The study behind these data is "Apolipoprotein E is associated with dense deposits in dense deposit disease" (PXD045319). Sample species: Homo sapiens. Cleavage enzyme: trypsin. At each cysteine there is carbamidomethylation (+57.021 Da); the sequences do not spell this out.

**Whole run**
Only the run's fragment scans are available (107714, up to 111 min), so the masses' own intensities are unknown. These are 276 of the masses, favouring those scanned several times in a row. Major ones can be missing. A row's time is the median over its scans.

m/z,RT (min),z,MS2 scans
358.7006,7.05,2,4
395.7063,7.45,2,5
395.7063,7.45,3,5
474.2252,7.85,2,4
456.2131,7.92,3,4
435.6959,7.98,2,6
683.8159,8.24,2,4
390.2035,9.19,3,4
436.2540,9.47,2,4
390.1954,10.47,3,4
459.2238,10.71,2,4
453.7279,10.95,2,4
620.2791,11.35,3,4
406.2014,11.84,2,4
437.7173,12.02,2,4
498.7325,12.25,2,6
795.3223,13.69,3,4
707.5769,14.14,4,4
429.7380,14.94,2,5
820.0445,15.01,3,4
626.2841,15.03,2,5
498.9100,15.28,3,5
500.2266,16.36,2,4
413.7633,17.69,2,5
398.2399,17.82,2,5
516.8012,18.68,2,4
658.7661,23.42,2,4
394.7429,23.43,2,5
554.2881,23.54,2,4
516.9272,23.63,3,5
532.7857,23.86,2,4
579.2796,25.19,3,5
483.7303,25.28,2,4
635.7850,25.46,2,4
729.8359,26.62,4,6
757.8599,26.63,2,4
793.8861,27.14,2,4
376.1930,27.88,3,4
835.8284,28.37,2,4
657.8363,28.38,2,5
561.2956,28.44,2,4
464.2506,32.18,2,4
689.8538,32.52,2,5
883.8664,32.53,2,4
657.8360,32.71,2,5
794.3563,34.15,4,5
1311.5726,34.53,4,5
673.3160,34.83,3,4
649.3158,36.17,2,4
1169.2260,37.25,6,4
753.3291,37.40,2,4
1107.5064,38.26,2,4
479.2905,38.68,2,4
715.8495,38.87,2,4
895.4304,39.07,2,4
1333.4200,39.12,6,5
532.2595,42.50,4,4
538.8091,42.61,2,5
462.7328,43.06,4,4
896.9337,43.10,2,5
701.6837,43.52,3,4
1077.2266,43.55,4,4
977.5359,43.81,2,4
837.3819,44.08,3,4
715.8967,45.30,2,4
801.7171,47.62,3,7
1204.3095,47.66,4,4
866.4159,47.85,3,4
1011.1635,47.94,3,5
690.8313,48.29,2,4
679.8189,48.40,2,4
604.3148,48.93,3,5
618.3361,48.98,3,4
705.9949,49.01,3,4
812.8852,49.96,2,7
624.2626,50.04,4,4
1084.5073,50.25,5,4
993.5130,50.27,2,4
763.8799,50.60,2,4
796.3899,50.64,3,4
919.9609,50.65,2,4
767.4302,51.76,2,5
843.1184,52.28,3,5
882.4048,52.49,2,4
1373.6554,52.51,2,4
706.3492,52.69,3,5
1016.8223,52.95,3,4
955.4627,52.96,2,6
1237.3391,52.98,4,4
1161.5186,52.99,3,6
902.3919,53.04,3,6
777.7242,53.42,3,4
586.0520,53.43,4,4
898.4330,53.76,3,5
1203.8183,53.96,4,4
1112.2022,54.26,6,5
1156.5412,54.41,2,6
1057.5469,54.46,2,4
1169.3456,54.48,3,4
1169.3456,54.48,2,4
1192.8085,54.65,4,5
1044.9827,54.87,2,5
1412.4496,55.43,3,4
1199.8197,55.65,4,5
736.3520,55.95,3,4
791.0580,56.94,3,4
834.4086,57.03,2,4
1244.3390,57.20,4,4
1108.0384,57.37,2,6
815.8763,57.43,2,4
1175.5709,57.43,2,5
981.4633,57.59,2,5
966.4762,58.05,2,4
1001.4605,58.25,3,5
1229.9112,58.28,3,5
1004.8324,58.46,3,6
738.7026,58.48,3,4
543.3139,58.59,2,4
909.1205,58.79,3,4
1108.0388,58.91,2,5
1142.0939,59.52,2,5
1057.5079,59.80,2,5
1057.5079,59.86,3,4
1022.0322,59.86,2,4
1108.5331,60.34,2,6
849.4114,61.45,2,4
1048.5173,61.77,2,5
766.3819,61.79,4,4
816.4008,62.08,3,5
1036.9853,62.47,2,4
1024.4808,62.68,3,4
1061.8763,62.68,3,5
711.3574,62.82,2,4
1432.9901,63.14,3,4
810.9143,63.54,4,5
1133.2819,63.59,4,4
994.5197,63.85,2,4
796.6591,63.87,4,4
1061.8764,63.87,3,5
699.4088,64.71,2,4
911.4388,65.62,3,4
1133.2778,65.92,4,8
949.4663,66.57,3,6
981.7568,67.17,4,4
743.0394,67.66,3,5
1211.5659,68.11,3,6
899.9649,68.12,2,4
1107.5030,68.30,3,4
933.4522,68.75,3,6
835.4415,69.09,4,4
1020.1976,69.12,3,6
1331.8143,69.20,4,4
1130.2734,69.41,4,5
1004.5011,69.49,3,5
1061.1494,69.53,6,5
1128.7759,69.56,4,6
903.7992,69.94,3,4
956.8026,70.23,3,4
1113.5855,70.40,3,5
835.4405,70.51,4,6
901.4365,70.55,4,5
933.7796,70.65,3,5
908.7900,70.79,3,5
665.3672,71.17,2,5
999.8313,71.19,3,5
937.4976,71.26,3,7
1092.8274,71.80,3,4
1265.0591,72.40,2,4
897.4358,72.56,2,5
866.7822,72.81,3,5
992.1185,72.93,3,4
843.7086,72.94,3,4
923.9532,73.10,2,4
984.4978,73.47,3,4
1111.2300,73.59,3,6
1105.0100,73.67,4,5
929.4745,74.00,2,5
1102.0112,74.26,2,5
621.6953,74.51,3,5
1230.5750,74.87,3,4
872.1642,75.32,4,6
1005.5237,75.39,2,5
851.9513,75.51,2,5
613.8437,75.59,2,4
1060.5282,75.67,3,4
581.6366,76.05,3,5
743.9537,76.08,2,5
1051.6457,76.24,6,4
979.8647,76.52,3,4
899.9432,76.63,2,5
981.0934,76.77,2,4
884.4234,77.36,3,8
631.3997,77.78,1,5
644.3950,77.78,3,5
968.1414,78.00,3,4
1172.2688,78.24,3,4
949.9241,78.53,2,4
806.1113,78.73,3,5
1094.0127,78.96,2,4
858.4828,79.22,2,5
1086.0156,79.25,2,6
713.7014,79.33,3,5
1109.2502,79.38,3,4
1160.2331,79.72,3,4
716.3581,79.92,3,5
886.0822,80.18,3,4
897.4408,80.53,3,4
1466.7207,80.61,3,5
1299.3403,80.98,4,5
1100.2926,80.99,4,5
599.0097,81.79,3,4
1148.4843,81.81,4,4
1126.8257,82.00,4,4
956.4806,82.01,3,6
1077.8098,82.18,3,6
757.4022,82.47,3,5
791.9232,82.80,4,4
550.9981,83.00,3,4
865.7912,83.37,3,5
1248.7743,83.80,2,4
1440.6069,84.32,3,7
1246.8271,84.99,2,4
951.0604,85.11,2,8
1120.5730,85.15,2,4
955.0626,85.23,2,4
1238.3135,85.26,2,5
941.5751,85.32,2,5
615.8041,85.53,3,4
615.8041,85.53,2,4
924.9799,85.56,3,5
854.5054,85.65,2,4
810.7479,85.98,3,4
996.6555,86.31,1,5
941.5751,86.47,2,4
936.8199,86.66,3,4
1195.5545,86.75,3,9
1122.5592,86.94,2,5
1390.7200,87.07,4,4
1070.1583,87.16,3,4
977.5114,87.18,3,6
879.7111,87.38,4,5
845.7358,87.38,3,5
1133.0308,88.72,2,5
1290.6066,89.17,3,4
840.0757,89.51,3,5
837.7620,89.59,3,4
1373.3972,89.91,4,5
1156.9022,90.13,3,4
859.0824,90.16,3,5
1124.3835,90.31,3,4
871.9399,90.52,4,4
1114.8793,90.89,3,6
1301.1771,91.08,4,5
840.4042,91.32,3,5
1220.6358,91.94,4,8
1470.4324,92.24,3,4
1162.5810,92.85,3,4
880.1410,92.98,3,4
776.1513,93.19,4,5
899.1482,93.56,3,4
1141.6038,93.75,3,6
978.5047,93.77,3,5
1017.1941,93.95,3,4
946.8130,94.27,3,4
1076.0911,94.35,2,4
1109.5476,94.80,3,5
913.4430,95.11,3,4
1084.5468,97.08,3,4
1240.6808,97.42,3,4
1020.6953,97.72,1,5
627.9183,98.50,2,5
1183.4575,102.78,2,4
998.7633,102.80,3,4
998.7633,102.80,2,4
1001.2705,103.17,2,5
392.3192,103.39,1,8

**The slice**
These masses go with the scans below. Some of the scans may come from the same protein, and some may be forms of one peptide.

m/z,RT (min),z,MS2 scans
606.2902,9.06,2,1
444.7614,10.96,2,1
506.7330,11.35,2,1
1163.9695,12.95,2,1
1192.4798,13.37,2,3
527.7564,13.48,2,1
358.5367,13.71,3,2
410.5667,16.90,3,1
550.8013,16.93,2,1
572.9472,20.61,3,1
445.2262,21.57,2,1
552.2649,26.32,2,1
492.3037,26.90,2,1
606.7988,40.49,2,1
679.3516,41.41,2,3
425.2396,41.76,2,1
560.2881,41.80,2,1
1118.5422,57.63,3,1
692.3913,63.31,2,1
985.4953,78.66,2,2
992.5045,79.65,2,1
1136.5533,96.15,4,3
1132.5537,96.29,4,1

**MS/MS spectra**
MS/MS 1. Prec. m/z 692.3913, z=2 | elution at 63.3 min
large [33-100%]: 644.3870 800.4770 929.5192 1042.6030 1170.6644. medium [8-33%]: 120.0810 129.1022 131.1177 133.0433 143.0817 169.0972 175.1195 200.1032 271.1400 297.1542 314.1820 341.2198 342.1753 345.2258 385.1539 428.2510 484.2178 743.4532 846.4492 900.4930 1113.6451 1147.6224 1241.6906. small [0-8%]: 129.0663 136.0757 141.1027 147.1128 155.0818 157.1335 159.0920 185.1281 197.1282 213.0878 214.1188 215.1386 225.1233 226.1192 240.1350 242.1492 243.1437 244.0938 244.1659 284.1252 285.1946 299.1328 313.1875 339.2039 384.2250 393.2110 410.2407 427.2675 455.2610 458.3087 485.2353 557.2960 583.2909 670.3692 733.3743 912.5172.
Likeliest peptide: AAAGALEGVWLAVR
Confidence: 0.99
Alternatives: none close
What each peak is: 129.07 [int. AG] | 143.08 [b_2] | 157.13 [int. AL-CO] | 159.09 [imm. W] | 175.12 [y_1] | 185.13 [int. AL] | 200.10 [int. AAG] | 214.12 [b_3] | 242.15 [int. GAL] | 243.14 [a_4] | 271.14 [b_4] | 313.19 [int. AGAL] | 314.18 [a_5] | 342.18 [b_5] | 345.23 [y_3] | 427.27 [a_6] | 455.26 [b_6] | 458.31 [y_4] | 644.39 [y_5] | 743.45 [y_6] | 800.48 [y_7] | 929.52 [y_8] | 1042.60 [y_9] | 1113.65 [y_10] | 1170.66 [y_11] | 1241.69 [y_12]

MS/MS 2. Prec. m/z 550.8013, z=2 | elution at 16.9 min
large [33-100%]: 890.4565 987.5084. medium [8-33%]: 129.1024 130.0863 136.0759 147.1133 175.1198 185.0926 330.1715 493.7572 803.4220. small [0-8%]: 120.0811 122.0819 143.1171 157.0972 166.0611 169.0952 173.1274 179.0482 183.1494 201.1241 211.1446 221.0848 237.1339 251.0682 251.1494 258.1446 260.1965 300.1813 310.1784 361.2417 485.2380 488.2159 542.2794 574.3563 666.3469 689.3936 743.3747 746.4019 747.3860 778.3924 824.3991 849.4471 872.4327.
Likeliest peptide: IPSGGDGK(fo)TLK
Confidence: 0.90
Alternatives: none close
What each peak is: 129.10 [y_1-H2O] | 130.09 [y_1-NH3] | 147.11 [y_1] | 157.10 [int. PS-CO] | 183.15 [a_2] | 185.09 [int. PS] | 211.14 [b_2] | 258.14 [int. K(fo)T] | 260.20 [y_2] | 361.24 [y_3] | 542.28 [prec-NH3++] | 574.36 [y_5] | 689.39 [y_6] | 746.40 [y_7] | 803.42 [y_8] | 872.43 [y_9-H2O] | 890.46 [y_9] | 987.51 [y_10]

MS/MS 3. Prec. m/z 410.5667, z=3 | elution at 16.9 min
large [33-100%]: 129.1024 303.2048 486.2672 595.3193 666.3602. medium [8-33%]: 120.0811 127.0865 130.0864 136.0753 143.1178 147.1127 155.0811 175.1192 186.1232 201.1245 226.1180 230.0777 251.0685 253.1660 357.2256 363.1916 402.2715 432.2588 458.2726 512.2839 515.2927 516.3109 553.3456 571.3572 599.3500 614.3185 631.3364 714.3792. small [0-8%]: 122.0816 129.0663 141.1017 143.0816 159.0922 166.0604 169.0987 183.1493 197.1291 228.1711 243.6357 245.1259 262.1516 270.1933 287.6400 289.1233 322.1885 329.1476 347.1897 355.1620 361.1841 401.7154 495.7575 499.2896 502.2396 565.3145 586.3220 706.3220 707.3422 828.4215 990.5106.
Likeliest peptide: LRSEIDNVK(fo)K
Confidence: 0.90
Alternatives: none close
What each peak is: 127.09 [b_2-NH3++] | 129.10 [y_1-H2O] | 130.09 [y_1-NH3] | 147.11 [y_1] | 243.64 [b_4++] | 253.17 [b_2-NH3] | 270.19 [b_2] | 303.20 [y_2] | 329.15 [int. DNV] | 357.23 [b_3] | 402.27 [y_3] | 458.27 [a_4] | 486.27 [b_4] | 499.29 [y_4-NH3] | 516.31 [y_4] | 571.36 [a_5] | 599.35 [b_5] | 614.32 [y_5-NH3] | 631.34 [y_5] | 714.38 [b_6] | 828.42 [b_7]

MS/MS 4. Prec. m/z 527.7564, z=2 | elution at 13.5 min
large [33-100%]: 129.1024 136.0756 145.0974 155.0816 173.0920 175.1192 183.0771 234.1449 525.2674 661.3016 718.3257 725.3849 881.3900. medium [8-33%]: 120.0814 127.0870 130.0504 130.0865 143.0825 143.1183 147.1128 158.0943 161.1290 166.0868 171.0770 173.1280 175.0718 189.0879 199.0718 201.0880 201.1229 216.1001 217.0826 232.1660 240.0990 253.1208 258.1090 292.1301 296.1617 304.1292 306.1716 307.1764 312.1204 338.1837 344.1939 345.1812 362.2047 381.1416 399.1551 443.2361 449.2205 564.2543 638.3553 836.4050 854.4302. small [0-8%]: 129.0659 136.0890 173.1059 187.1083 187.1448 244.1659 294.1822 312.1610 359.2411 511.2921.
Likeliest peptide: EAESLYQSK
Confidence: 0.99
Alternatives: none close
What each peak is: 129.10 [y_1-H2O] | 130.09 [y_1-NH3] | 136.08 [imm. Y] | 147.11 [y_1] | 173.09 [a_2] | 173.13 [int. SL-CO] | 183.08 [b_2-H2O] | 189.09 [int. ES-CO] | 199.07 [int. ES-H2O] | 201.09 [b_2] | 201.12 [int. SL] | 216.10 [int. QS] | 217.08 [int. ES] | 234.14 [y_2] | 292.13 [int. YQ] | 312.12 [b_3-H2O] | 344.19 [y_3-H2O] | 345.18 [y_3-NH3] | 362.20 [y_3] | 399.16 [b_4-H2O] | 525.27 [y_4] | 638.36 [y_5] | 725.38 [y_6] | 854.43 [y_7]

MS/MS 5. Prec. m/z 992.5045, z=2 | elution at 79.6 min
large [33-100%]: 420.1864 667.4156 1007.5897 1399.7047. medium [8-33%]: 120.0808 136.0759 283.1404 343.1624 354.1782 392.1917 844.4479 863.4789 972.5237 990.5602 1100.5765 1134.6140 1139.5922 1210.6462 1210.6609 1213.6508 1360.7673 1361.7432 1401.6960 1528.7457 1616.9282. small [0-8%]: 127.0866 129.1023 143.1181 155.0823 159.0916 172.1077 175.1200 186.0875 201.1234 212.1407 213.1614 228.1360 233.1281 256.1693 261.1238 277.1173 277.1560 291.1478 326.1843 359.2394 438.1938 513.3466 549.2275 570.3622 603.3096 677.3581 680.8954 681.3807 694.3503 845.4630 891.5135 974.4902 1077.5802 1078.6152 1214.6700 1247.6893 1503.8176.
Likeliest peptide: LNDLEDALQQAK(ac)EDLAR
Confidence: 0.90
Alternatives: none close
What each peak is: 143.12 [imm. K(ac)] | 175.12 [y_1] | 228.14 [b_2] | 343.16 [b_3] | 359.24 [y_3] | 603.31 [y_5] | 844.45 [y_7] | 972.52 [y_8] | 1100.58 [y_9] | 1213.65 [y_10] | 1399.70 [y_12] | 1528.75 [y_13]

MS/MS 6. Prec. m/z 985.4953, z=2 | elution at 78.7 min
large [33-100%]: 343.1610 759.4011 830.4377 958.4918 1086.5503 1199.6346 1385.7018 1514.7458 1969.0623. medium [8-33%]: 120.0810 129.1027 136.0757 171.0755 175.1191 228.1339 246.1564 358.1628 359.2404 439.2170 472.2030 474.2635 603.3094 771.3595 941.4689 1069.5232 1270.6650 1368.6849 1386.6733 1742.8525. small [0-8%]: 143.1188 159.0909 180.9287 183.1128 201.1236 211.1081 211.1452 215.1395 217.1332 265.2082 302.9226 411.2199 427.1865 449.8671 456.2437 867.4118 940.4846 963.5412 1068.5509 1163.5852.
Against scan 5, this peptide measures about 14.02 Da lighter. The peaks in common include that scan's b_2, b_3, y_1, y_3 and y_5. Shifted by that mass: that scan's y_7 to 830.44, y_8 to 958.49, y_9 to 1086.55, y_10 to 1199.63, y_12 to 1385.70.
Likeliest peptide: LNDLEDALQQAK(fo)EDLAR
Confidence: 0.90
Alternatives: none close
What each peak is: 175.12 [y_1] | 211.11 [b_2-NH3] | 228.13 [b_2] | 246.16 [y_2] | 343.16 [b_3] | 358.16 [int. DLE] | 359.24 [y_3] | 439.22 [b_4-NH3] | 456.24 [b_4] | 472.20 [int. NDLE] | 474.26 [y_4] | 603.31 [y_5] | 759.40 [y_6] | 771.36 [b_7] | 830.44 [y_7] | 867.41 [b_8-NH3] | 940.48 [y_8-H2O] | 941.47 [y_8-NH3] | 958.49 [y_8] | 1068.55 [y_9-H2O] | 1069.52 [y_9-NH3] | 1086.55 [y_9] | 1199.63 [y_10] | 1270.67 [y_11] | 1368.68 [y_12-NH3] | 1385.70 [y_12] | 1514.75 [y_13] | 1742.85 [y_15]

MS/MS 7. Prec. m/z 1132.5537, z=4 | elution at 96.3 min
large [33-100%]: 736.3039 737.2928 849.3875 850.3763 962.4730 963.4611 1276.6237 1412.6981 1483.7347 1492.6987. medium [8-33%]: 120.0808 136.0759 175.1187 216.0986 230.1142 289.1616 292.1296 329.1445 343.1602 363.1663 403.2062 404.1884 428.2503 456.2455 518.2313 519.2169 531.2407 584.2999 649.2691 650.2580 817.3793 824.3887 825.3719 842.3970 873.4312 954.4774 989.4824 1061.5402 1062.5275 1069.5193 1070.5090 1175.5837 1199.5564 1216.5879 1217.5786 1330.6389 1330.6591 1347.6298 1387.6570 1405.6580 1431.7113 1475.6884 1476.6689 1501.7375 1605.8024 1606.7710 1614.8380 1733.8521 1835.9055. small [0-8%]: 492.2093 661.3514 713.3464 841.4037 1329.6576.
Likeliest peptide: LDNLQQEIDFLTALYQAELSQMQTQISETNVILSMDNNR
Confidence: 0.98
Alternatives: none close
What each peak is: 120.08 [imm. F] | 136.08 [imm. Y] | 175.12 [y_1] | 216.10 [int. SQ] | 230.11 [int. QT] | 289.16 [y_2] | 292.13 [int. YQ] | 329.14 [int. QAE] | 343.16 [b_3] | 363.17 [int. YQA] | 403.21 [y_3] | 428.25 [a_4] | 456.25 [b_4] | 492.21 [int. YQAE] | 518.23 [y_4] | 584.30 [b_5] | 649.27 [y_5] | 736.30 [y_6] | 824.39 [b_7-NH3] | 841.40 [b_7] | 849.39 [y_7] | 954.48 [b_8] | 962.47 [y_8] | 1061.54 [y_9] | 1069.52 [b_9] | 1175.58 [y_10] | 1199.56 [b_10-NH3] | 1216.59 [b_10] | 1276.62 [y_11] | 1329.66 [b_11] | 1330.66 [b_11 isotope] | 1387.66 [y_12-H2O] | 1405.66 [y_12] | 1412.70 [b_12-H2O] | 1475.69 [y_13-NH3] | 1483.73 [b_13-H2O] | 1492.70 [y_13] | 1501.74 [b_13] | 1605.80 [y_14] | 1614.84 [b_14] | 1733.85 [y_15]

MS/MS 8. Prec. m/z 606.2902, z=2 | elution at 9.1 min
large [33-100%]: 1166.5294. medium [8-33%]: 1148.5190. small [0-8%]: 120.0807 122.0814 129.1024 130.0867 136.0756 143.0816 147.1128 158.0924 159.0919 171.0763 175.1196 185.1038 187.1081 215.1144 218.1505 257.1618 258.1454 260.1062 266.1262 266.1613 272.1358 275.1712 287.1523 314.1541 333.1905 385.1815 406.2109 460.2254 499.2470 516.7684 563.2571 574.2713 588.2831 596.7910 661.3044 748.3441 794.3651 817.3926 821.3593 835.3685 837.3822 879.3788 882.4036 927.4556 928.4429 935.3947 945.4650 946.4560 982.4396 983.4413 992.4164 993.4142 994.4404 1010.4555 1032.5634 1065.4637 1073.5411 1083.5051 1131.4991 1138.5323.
Likeliest peptide: KEMYQNAEAK
Confidence: 0.55
Alternatives: none close
What each peak is: 129.10 [y_1-H2O] | 130.09 [y_1-NH3] | 136.08 [imm. Y] | 147.11 [y_1] | 218.15 [y_2] | 258.15 [b_2] | 794.37 [b_6] | 994.44 [b_8] | 1065.46 [b_9]

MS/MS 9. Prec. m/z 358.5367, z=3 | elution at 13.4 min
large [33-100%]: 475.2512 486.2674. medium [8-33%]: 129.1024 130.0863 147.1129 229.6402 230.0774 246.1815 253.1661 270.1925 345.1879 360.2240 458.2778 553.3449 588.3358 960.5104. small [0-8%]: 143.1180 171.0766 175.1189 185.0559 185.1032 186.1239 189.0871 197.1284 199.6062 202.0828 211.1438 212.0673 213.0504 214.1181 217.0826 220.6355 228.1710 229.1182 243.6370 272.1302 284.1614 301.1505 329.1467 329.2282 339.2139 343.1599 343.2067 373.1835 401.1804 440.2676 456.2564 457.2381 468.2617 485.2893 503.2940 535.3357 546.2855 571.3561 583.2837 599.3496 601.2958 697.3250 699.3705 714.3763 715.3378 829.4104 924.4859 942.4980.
Against scan 3, this peptide measures about 156.09 Da lighter. Recurring here: scan 3's b_2, b_4, b_4++, b_5, b_6 and y_1. Shifted by that mass: scan 3's y_3 to 246.18 (y_2 here), y_4 to 360.22 (y_3 here), y_5 to 475.25 (y_4 here).
Likeliest peptide: LRSEIDNVK
Confidence: 0.99
Alternatives: none close
What each peak is: 129.10 [y_1-H2O] | 130.09 [y_1-NH3] | 147.11 [y_1] | 186.12 [int. NV-CO] | 189.09 [int. SE-CO] | 202.08 [int. DN-CO] | 214.12 [int. NV] | 217.08 [int. SE] | 228.17 [y_2-H2O] | 229.12 [int. ID] | 230.08 [int. DN] | 243.64 [b_4++] | 246.18 [y_2] | 253.17 [b_2-NH3] | 270.19 [b_2] | 329.15 [int. DNV] | 329.23 [a_3] | 339.21 [b_3-H2O] | 343.16 [int. IDN] | 360.22 [y_3] | 373.18 [int. RSE] | 457.24 [y_4-H2O] | 468.26 [b_4-H2O] | 475.25 [y_4] | 486.27 [b_4] | 571.36 [a_5] | 588.34 [y_5] | 599.35 [b_5] | 699.37 [y_6-H2O] | 714.38 [b_6] | 942.50 [y_8-H2O] | 960.51 [y_8]

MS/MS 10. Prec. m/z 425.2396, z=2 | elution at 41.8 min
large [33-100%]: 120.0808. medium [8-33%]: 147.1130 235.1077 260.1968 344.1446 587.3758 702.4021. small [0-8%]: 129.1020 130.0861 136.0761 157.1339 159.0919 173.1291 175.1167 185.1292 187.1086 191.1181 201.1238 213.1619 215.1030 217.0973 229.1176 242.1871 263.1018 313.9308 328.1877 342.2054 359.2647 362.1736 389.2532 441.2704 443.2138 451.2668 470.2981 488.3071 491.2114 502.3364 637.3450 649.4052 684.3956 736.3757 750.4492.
Likeliest peptide: FDVEVLK
Confidence: 0.99
Alternatives: none close
What each peak is: 120.08 [imm. F] | 129.10 [y_1-H2O] | 130.09 [y_1-NH3] | 147.11 [y_1] | 187.11 [int. DV-CO] | 201.12 [int. VE-CO] | 215.10 [int. DV] | 229.12 [int. VE] | 235.11 [a_2] | 242.19 [y_2-H2O] | 260.20 [y_2] | 263.10 [b_2] | 328.19 [int. VEV] | 344.14 [int. DVE] | 359.26 [y_3] | 362.17 [b_3] | 441.27 [int. VEVL] | 443.21 [int. DVEV] | 470.30 [y_4-H2O] | 488.31 [y_4] | 491.21 [b_4] | 587.38 [y_5] | 684.40 [y_6-H2O] | 702.40 [y_6]

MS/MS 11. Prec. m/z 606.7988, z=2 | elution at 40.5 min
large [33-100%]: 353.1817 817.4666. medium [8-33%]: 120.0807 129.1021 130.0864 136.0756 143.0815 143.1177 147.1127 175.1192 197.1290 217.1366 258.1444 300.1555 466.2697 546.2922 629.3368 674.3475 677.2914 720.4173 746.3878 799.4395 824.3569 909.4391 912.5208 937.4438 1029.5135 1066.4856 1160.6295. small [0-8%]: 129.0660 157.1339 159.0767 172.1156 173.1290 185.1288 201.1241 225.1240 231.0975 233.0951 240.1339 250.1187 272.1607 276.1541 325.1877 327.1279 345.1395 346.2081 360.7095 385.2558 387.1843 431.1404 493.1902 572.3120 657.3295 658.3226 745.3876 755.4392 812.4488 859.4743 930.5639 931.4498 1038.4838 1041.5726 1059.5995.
Likeliest peptide: RDEFEFLEK
Confidence: 0.65
Alternatives: none close
What each peak is: 120.08 [imm. F] | 129.10 [y_1-H2O] | 130.09 [y_1-NH3] | 147.11 [y_1] | 258.14 [y_2-H2O] | 276.15 [y_2] | 677.29 [b_5] | 824.36 [b_6] | 937.44 [b_7] | 1038.48 [y_8-H2O] | 1066.49 [b_8]
Likely co-fragmented peptide: AASDIAMTELPPTHPIR (3+, m/z 607.32): 143.08 [b_2] | 175.12 [y_1] | 345.14 [b_4] | 385.26 [y_3] | 720.42 [y_6] | 817.47 [y_7] | 1059.60 [y_9]

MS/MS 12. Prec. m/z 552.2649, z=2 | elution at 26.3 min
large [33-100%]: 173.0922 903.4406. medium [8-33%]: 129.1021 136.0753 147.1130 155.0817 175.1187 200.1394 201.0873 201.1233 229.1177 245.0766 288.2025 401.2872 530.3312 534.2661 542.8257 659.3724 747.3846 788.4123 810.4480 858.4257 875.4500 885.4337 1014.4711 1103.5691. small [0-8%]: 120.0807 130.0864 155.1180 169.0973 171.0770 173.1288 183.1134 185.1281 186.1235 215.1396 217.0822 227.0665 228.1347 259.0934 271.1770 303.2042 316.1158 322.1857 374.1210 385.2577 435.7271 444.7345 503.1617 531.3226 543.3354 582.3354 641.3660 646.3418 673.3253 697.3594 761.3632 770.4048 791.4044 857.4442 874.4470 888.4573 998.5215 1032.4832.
Likeliest peptide: AEDEEELLR
Confidence: 0.99
Alternatives: none close
What each peak is: 173.09 [a_2] | 175.12 [y_1] | 201.09 [b_2] | 217.08 [int. ED-CO] | 227.07 [int. ED-H2O] | 245.08 [int. ED] | 259.09 [int. EE] | 271.18 [y_2-NH3] | 288.20 [y_2] | 316.12 [b_3] | 374.12 [int. EDE] | 401.29 [y_3] | 503.16 [int. EDEE] | 530.33 [y_4] | 641.37 [y_5-H2O] | 659.37 [y_5] | 770.40 [y_6-H2O] | 788.41 [y_6] | 885.43 [y_7-H2O] | 903.44 [y_7] | 1014.47 [y_8-H2O] | 1032.48 [y_8]

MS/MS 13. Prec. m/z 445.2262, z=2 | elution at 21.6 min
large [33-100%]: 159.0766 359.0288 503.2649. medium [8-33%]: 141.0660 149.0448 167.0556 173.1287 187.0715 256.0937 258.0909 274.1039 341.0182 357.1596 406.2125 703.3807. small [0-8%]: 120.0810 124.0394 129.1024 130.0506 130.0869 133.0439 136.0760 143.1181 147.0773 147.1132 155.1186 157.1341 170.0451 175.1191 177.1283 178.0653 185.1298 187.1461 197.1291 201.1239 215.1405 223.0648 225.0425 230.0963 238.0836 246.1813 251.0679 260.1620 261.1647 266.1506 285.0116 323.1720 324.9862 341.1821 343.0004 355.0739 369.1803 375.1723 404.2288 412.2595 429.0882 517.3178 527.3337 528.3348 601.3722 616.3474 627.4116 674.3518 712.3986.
Likeliest peptide: GESLPCVK
Confidence: 0.99
Alternatives: none close
What each peak is: 129.10 [y_1-H2O] | 130.09 [y_1-NH3] | 133.04 [imm. C(cam)] | 147.11 [y_1] | 159.08 [a_2] | 173.13 [int. SL-CO] | 187.07 [b_2] | 201.12 [int. SL] | 230.10 [int. PC-CO] | 246.18 [y_2] | 256.09 [b_3-H2O] | 258.09 [int. PC] | 274.10 [b_3] | 357.16 [int. PCV] | 369.18 [b_4-H2O] | 406.21 [y_3] | 503.26 [y_4] | 616.35 [y_5] | 703.38 [y_6]

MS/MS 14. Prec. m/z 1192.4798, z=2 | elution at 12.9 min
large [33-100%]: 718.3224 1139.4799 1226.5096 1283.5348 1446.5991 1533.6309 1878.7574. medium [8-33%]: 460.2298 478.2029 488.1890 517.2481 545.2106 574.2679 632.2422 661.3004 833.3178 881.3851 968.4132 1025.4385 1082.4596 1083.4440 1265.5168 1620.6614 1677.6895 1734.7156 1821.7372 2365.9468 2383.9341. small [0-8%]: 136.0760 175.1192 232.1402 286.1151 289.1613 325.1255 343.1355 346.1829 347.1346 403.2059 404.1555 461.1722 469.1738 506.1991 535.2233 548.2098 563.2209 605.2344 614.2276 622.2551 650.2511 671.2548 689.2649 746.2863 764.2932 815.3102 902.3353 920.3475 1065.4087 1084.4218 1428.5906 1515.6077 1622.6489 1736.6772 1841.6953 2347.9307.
Likeliest peptide: GGGGGGYGSGGSSYGSGGGSYGSGGGGGGGR
Confidence: 0.99
Alternatives: none close
What each peak is: 136.08 [imm. Y] | 175.12 [y_1] | 232.14 [y_2] | 286.12 [b_5] | 289.16 [y_3] | 325.13 [b_6-H2O] | 343.14 [b_6] | 346.18 [y_4] | 403.21 [y_5] | 460.23 [y_6] | 478.20 [a_7] | 488.19 [b_7-H2O] | 506.20 [b_7] | 517.25 [y_7] | 535.22 [a_8] | 545.21 [b_8-H2O] | 563.22 [b_8] | 574.27 [y_8] | 622.26 [a_9] | 632.24 [b_9-H2O] | 650.25 [b_9] | 661.30 [y_9] | 689.26 [b_10-H2O] | 718.32 [y_10] | 746.29 [b_11-H2O] | 764.29 [b_11] | 833.32 [b_12-H2O] | 881.39 [y_11] | 920.35 [b_13-H2O] | 968.41 [y_12] | 1025.44 [y_13] | 1082.46 [y_14] | 1139.48 [y_15] | 1226.51 [y_16] | 1265.52 [y_17-H2O] | 1283.53 [y_17] | 1428.59 [y_18-H2O] | 1446.60 [y_18] | 1515.61 [y_19-H2O] | 1533.63 [y_19] | 1620.66 [y_20] | 1677.69 [y_21] | 1734.72 [y_22] | 1821.74 [y_23] | 1878.76 [y_24]

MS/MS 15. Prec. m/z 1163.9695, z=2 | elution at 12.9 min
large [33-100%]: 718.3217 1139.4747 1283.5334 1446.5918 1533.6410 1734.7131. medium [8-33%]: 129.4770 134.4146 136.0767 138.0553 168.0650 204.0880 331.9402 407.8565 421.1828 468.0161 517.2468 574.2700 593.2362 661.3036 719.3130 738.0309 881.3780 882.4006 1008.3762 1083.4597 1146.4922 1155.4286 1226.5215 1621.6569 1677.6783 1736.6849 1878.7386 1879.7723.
Compared with scan 14, the neutral mass is about 57.02 Da lighter. Recurring here: scan 14's y_15, y_16, y_17, y_18, y_19, y_21, y_22 and y_24. Shifted by that mass: that scan's b_9 to 593.24 (b_8 here).
Likeliest peptide: GGGGGYGSGGSSYGSGGGSYGSGGGGGGGR
Confidence: 0.90
Alternatives: none close
What each peak is: 136.08 [imm. Y] | 517.25 [y_7] | 574.27 [y_8] | 593.24 [b_8] | 661.30 [y_9] | 718.32 [y_10] | 881.38 [y_11] | 1139.47 [y_15] | 1226.52 [y_16] | 1283.53 [y_17] | 1446.59 [y_18] | 1533.64 [y_19] | 1677.68 [y_21] | 1734.71 [y_22] | 1878.74 [y_24]

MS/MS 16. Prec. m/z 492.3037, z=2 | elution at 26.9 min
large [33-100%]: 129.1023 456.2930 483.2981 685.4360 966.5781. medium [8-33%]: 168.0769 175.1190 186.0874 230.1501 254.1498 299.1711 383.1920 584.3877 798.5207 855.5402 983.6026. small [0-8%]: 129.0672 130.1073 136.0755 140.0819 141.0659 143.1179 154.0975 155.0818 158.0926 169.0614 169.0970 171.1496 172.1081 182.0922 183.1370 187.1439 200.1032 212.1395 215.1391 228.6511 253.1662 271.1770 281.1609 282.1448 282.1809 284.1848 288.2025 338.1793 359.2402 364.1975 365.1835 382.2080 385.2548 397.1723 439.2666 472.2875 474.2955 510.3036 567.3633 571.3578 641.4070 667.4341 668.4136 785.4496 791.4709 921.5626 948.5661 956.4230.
Likeliest peptide: QKLASAPLR
Confidence: 0.70
Alternatives: REILSPLR (0.10)
The evidence is split between these peptides.
What each peak is, taking the likeliest candidate: 158.09 [y_1-NH3] | 175.12 [y_1] | 212.14 [b_4-H2O++] | 228.65 [y_4++] | 271.18 [y_2-NH3] | 282.18 [int. APL] | 288.20 [y_2] | 299.17 [y_6-NH3++] | 385.25 [y_3] | 439.27 [y_4-NH3] | 456.29 [y_4] | 483.30 [prec-H2O++] | 510.30 [b_5-H2O] | 791.47 [b_8-H2O] | 855.54 [y_8] | 983.60 [prec]

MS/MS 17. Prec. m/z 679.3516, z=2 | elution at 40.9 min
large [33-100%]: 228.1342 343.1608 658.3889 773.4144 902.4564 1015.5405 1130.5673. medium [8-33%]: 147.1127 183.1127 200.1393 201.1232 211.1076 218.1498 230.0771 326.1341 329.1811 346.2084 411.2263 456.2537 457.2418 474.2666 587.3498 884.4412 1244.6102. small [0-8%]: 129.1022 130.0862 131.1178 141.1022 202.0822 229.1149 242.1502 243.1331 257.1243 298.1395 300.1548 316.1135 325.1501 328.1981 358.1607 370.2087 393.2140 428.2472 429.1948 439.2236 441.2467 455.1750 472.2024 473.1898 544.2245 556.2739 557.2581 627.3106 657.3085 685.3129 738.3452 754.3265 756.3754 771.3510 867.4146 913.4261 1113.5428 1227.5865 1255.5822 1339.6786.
Relative to scan 6, the neutral mass is about 612.29 Da lighter. Shared peaks include scan 6's b_2, b_3 and b_7. Shifted by that mass: scan 6's y_6 to 147.11 (y_1 here), y_7 to 218.15 (y_2 here), y_8 to 346.21 (y_3 here), y_9 to 474.27 (y_4 here), y_10 to 587.35 (y_5 here).
Likeliest peptide: LNDLEDALQQAK
Confidence: 0.99
Alternatives: none close
What each peak is: 129.10 [y_1-H2O] | 130.09 [y_1-NH3] | 147.11 [y_1] | 200.14 [a_2] | 201.12 [y_2-NH3] | 202.08 [int. ND-CO] | 211.11 [b_2-NH3] | 218.15 [y_2] | 228.13 [b_2] | 230.08 [int. ND] | 242.15 [int. LQ] | 243.13 [int. LE] | 257.12 [int. QQ] | 300.15 [int. DAL] | 316.11 [int. EDA] | 325.15 [b_3-H2O] | 326.13 [b_3-NH3] | 328.20 [y_3-H2O] | 329.18 [y_3-NH3] | 343.16 [b_3] | 346.21 [y_3] | 358.16 [int. DLE] | 370.21 [int. LQQ] | 429.19 [int. LEDA] | 441.25 [int. ALQQ] | 456.25 [y_4-H2O] | 457.24 [y_4-NH3] | 472.20 [int. NDLE] | 473.19 [int. DLED] | 474.27 [y_4] | 587.35 [y_5] | 658.39 [y_6] | 754.33 [b_7-NH3] | 771.35 [b_7] | 773.41 [y_7] | 867.41 [b_8-NH3] | 884.44 [b_8] | 902.46 [y_8] | 1015.54 [y_9] | 1113.54 [y_10-NH3] | 1130.57 [y_10] | 1227.59 [y_11-NH3] | 1244.61 [y_11]

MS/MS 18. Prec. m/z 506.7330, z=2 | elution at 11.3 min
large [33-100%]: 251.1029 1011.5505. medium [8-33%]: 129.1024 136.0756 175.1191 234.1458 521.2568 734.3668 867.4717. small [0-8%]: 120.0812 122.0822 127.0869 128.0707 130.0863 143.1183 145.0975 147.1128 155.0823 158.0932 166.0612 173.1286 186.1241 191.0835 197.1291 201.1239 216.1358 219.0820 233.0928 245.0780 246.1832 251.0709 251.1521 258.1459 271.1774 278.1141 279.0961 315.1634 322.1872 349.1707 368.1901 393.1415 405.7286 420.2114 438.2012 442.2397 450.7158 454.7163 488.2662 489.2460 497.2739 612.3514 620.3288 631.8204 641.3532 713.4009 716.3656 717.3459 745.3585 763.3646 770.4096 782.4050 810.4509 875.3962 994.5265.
Likeliest peptide: DYNVTAN(deam)SK
Confidence: 0.99
Alternatives: none close
What each peak is: 129.10 [y_1-H2O] | 130.09 [y_1-NH3] | 136.08 [imm. Y] | 147.11 [y_1] | 216.14 [y_2-H2O] | 234.15 [y_2] | 251.10 [a_2] | 279.10 [b_2] | 349.17 [y_3] | 393.14 [b_3] | 420.21 [y_4] | 521.26 [y_5] | 620.33 [y_6] | 716.37 [y_7-H2O] | 717.35 [y_7-NH3] | 734.37 [y_7]

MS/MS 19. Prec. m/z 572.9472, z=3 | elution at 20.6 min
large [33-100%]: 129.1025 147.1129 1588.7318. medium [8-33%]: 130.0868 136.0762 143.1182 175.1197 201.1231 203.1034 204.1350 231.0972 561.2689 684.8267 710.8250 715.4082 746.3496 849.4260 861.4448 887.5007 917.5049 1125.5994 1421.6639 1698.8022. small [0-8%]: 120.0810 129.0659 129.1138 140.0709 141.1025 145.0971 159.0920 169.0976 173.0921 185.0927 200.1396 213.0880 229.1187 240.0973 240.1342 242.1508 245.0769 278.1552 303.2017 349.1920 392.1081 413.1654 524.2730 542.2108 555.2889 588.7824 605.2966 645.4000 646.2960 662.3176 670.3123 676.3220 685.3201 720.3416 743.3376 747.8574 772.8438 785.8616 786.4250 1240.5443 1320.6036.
Likeliest peptide: KPAEDEWGK(me)TPDAMK
Confidence: 0.90
Alternatives: none close
What each peak is: 129.10 [y_1-H2O] | 130.09 [y_1-NH3] | 141.10 [int. PA-CO] | 147.11 [y_1] | 159.09 [imm. W] | 169.10 [int. PA] | 185.09 [int. PD-CO] | 200.14 [int. GK(me)] | 213.09 [int. PD] | 245.08 [int. ED] | 278.16 [y_2] | 349.19 [y_3] | 413.17 [int. PAED] | 524.27 [y_9++] | 542.21 [int. PAEDE] | 561.27 [y_5] | 588.78 [y_10++] | 646.30 [y_11++] | 662.32 [y_6] | 670.31 [b_6] | 676.32 [b_12-NH3++] | 684.83 [b_12++] | 710.83 [y_12++] | 720.34 [b_13++] | 746.35 [y_13++] | 785.86 [b_14++] | 786.43 [y_7-H2O] | 861.44 [y_8] | 1421.66 [b_13-H2O] | 1588.73 [y_14]

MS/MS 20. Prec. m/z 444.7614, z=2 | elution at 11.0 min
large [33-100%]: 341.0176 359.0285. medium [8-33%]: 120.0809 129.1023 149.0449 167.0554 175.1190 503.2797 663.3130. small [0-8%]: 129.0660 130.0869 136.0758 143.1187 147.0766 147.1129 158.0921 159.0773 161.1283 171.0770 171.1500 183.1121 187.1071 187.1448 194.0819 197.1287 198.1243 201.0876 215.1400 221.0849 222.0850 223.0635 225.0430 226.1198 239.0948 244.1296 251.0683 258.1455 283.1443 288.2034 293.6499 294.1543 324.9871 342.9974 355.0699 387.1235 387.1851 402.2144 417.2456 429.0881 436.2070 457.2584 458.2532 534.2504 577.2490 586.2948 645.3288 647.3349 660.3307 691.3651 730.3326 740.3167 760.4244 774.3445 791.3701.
Likeliest peptide: KLLETER
Confidence: 0.90
Alternatives: none close
What each peak is: 158.09 [y_1-NH3] | 175.12 [y_1] | 534.25 [y_4] | 647.33 [y_5] | 760.42 [y_6]

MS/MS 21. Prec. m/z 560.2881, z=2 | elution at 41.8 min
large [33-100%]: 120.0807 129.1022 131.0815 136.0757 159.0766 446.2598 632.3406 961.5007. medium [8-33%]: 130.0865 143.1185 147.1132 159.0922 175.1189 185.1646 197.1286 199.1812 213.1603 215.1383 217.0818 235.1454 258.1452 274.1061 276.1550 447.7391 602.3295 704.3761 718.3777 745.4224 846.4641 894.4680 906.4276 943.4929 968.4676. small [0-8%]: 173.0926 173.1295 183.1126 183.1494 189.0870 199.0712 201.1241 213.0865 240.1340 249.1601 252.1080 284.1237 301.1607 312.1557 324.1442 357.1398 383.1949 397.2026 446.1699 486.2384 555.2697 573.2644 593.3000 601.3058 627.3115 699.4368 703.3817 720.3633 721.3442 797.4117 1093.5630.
Likeliest peptide: SADTLWGIQ(deam)K
Confidence: 0.99
Alternatives: none close
What each peak is: 129.10 [y_1-H2O] | 130.09 [y_1-NH3] | 131.08 [a_2] | 147.11 [y_1] | 159.08 [b_2] | 159.09 [imm. W] | 189.09 [int. DT-CO] | 197.13 [int. TL-H2O] | 199.07 [int. DT-H2O] | 215.14 [int. TL] | 217.08 [int. DT] | 258.15 [y_2-H2O] | 274.11 [b_3] | 276.16 [y_2] | 357.14 [b_4-H2O] | 446.26 [y_4] | 486.24 [int. WGIQ(deam)] | 632.34 [y_5] | 745.42 [y_6] | 846.46 [y_7] | 943.49 [y_8-H2O] | 961.50 [y_8]

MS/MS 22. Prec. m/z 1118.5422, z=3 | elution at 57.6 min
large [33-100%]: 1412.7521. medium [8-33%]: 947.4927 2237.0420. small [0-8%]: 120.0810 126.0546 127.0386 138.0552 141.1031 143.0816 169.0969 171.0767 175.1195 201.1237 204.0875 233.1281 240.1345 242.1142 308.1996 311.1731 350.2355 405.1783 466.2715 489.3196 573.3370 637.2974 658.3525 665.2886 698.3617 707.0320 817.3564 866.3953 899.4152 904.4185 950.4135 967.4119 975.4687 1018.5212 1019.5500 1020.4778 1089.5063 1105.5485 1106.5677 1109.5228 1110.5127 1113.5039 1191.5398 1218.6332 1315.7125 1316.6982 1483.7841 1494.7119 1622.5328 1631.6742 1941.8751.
Likeliest peptide: GPYSNPYSTPYSGPYPAAAPPLSAPNYPTISR
Confidence: 0.90
Alternatives: none close
What each peak is: 141.10 [int. PA-CO] | 143.08 [int. AA] | 169.10 [int. PA] | 175.12 [y_1] | 201.12 [int. LS] | 240.13 [int. PAA] | 242.11 [int. SGP] | 311.17 [int. PAAA] | 405.18 [b_4] | 573.34 [y_5] | 658.35 [y_12++] | 665.29 [int. PYSGPY] | 698.36 [y_13-NH3++] | 947.49 [y_8] | 967.41 [b_9] | 1018.52 [y_9] | 1105.55 [y_10] | 1218.63 [y_11] | 1315.71 [y_12] | 1412.75 [y_13] | 1483.78 [y_14] | 1631.67 [b_15] | 1941.88 [b_19]

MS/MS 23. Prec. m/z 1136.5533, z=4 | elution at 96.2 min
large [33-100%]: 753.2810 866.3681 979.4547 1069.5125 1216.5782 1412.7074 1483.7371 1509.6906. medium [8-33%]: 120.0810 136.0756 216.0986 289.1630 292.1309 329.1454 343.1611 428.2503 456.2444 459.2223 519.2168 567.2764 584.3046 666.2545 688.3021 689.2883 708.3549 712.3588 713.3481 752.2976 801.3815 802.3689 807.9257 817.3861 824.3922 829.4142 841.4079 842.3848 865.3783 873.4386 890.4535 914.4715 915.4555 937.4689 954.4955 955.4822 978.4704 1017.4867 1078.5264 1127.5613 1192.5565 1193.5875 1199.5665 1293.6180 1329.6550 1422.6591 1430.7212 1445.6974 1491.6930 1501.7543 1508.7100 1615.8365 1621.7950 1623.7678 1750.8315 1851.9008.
Relative to scan 7, this peptide measures about 16.00 Da heavier. Recurring here: scan 7's b_5, b_7, b_8, b_9, b_10, b_11, b_13 and y_2. Moved by the same mass: scan 7's y_6 to 752.30, y_7 to 865.38, y_8 to 978.47, y_13 to 1508.71, y_14 to 1621.80.
Likeliest peptide: LDNLQQEIDFLTALYQAELSQMQTQISETNVILSM(ox)DNNR
Confidence: 0.90
Alternatives: none close
What each peak is: 120.08 [imm. F] | 136.08 [imm. Y] | 216.10 [int. SQ] | 289.16 [y_2] | 292.13 [int. YQ] | 329.15 [int. QAE] | 343.16 [b_3] | 428.25 [a_4] | 456.24 [b_4] | 567.28 [b_5-NH3] | 584.30 [b_5] | 688.30 [y_6-CH4SO] | 712.36 [b_6] | 752.30 [y_6] | 801.38 [y_7-CH4SO] | 824.39 [b_7-NH3] | 841.41 [b_7] | 865.38 [y_7] | 914.47 [y_8-CH4SO] | 937.47 [b_8-NH3] | 954.50 [b_8] | 978.47 [y_8] | 1069.51 [b_9] | 1199.57 [b_10-NH3] | 1216.58 [b_10] | 1329.66 [b_11] | 1412.71 [b_12-H2O] | 1430.72 [b_12] | 1483.74 [b_13-H2O] | 1491.69 [y_13-NH3] | 1501.75 [b_13] | 1508.71 [y_13] | 1621.80 [y_14] | 1851.90 [y_32++]

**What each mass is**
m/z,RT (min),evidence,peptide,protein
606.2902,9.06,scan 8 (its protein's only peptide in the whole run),KEMYQNAEAK (uncertain),"ANKRD20A8P (or a close relative), if the peptide is right (rests on one peptide)"
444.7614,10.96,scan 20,KLLETER,INF2 (or a close relative)
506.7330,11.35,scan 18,DYNVTAN(deam)SK,LDHA
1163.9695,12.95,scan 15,GGGGGYGSGGSSYGSGGGSYGSGGGGGGGR,"KRT1 (or a close relative), a contaminant"
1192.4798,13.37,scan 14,GGGGGGYGSGGSSYGSGGGSYGSGGGGGGGR,"KRT1 (or a close relative), a contaminant"
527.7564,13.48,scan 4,EAESLYQSK,"KRT1 (or a close relative), a contaminant"
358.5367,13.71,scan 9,LRSEIDNVK,"KRT1 (or a close relative), a contaminant"
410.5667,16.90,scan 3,LRSEIDNVK(fo)K,"KRT1 (or a close relative), a contaminant"
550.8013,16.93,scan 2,IPSGGDGK(fo)TLK,ITGA1
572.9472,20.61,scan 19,KPAEDEWGK(me)TPDAMK,FTL
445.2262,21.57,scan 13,GESLPCVK,ITGA1
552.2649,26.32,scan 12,AEDEEELLR,INF2
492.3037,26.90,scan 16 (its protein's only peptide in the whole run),QKLASAPLR (uncertain),"ESPL1, if the peptide is right (rests on one peptide)"
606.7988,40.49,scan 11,RDEFEFLEK (uncertain),"TRIM25, if the peptide is right"
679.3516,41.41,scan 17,LNDLEDALQQAK,"KRT1 (or a close relative), a contaminant"
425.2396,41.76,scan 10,FDVEVLK,INF2
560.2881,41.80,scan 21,SADTLWGIQ(deam)K,LDHA
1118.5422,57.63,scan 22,GPYSNPYSTPYSGPYPAAAPPLSAPNYPTISR,FBLN5
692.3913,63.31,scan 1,AAAGALEGVWLAVR,CRB2
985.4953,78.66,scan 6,LNDLEDALQQAK(fo)EDLAR,"KRT1 (or a close relative), a contaminant"
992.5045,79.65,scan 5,LNDLEDALQQAK(ac)EDLAR,"KRT1 (or a close relative), a contaminant"
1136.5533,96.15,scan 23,LDNLQQEIDFLTALYQAELSQMQTQISETNVILSM(ox)DNNR,"KRT1 (or a close relative), a contaminant"
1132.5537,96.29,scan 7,LDNLQQEIDFLTALYQAELSQMQTQISETNVILSMDNNR,"KRT1 (or a close relative), a contaminant"

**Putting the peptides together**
- Scans 2 and 13: 2 peptides of Integrin alpha-1 (ITGA1, P56199). These scans cover residues 87-94 and 621-631 of its 1179 residues.
- Scans 3, 4, 5, 6, 7, 9, 14, 15, 17 and 23: 8 peptides of Keratin, type II cytoskeletal 1 (KRT1, P04264), a common contaminant. These scans cover residues 305-343, 368-376, 408-417, 444-460 and 519-549 of its 644 residues.
- Scans 10, 12 and 20: 3 peptides of Inverted formin-2 (INF2, Q27J81). These scans cover residues 253-261, 667-673 and 846-852 of its 1249 residues. 1 of the peptides could also come from a close relative.
- Scans 18 and 21: 2 peptides of L-lactate dehydrogenase A chain (LDHA, P00338). These scans cover residues 82-90 and 319-328 of its 332 residues.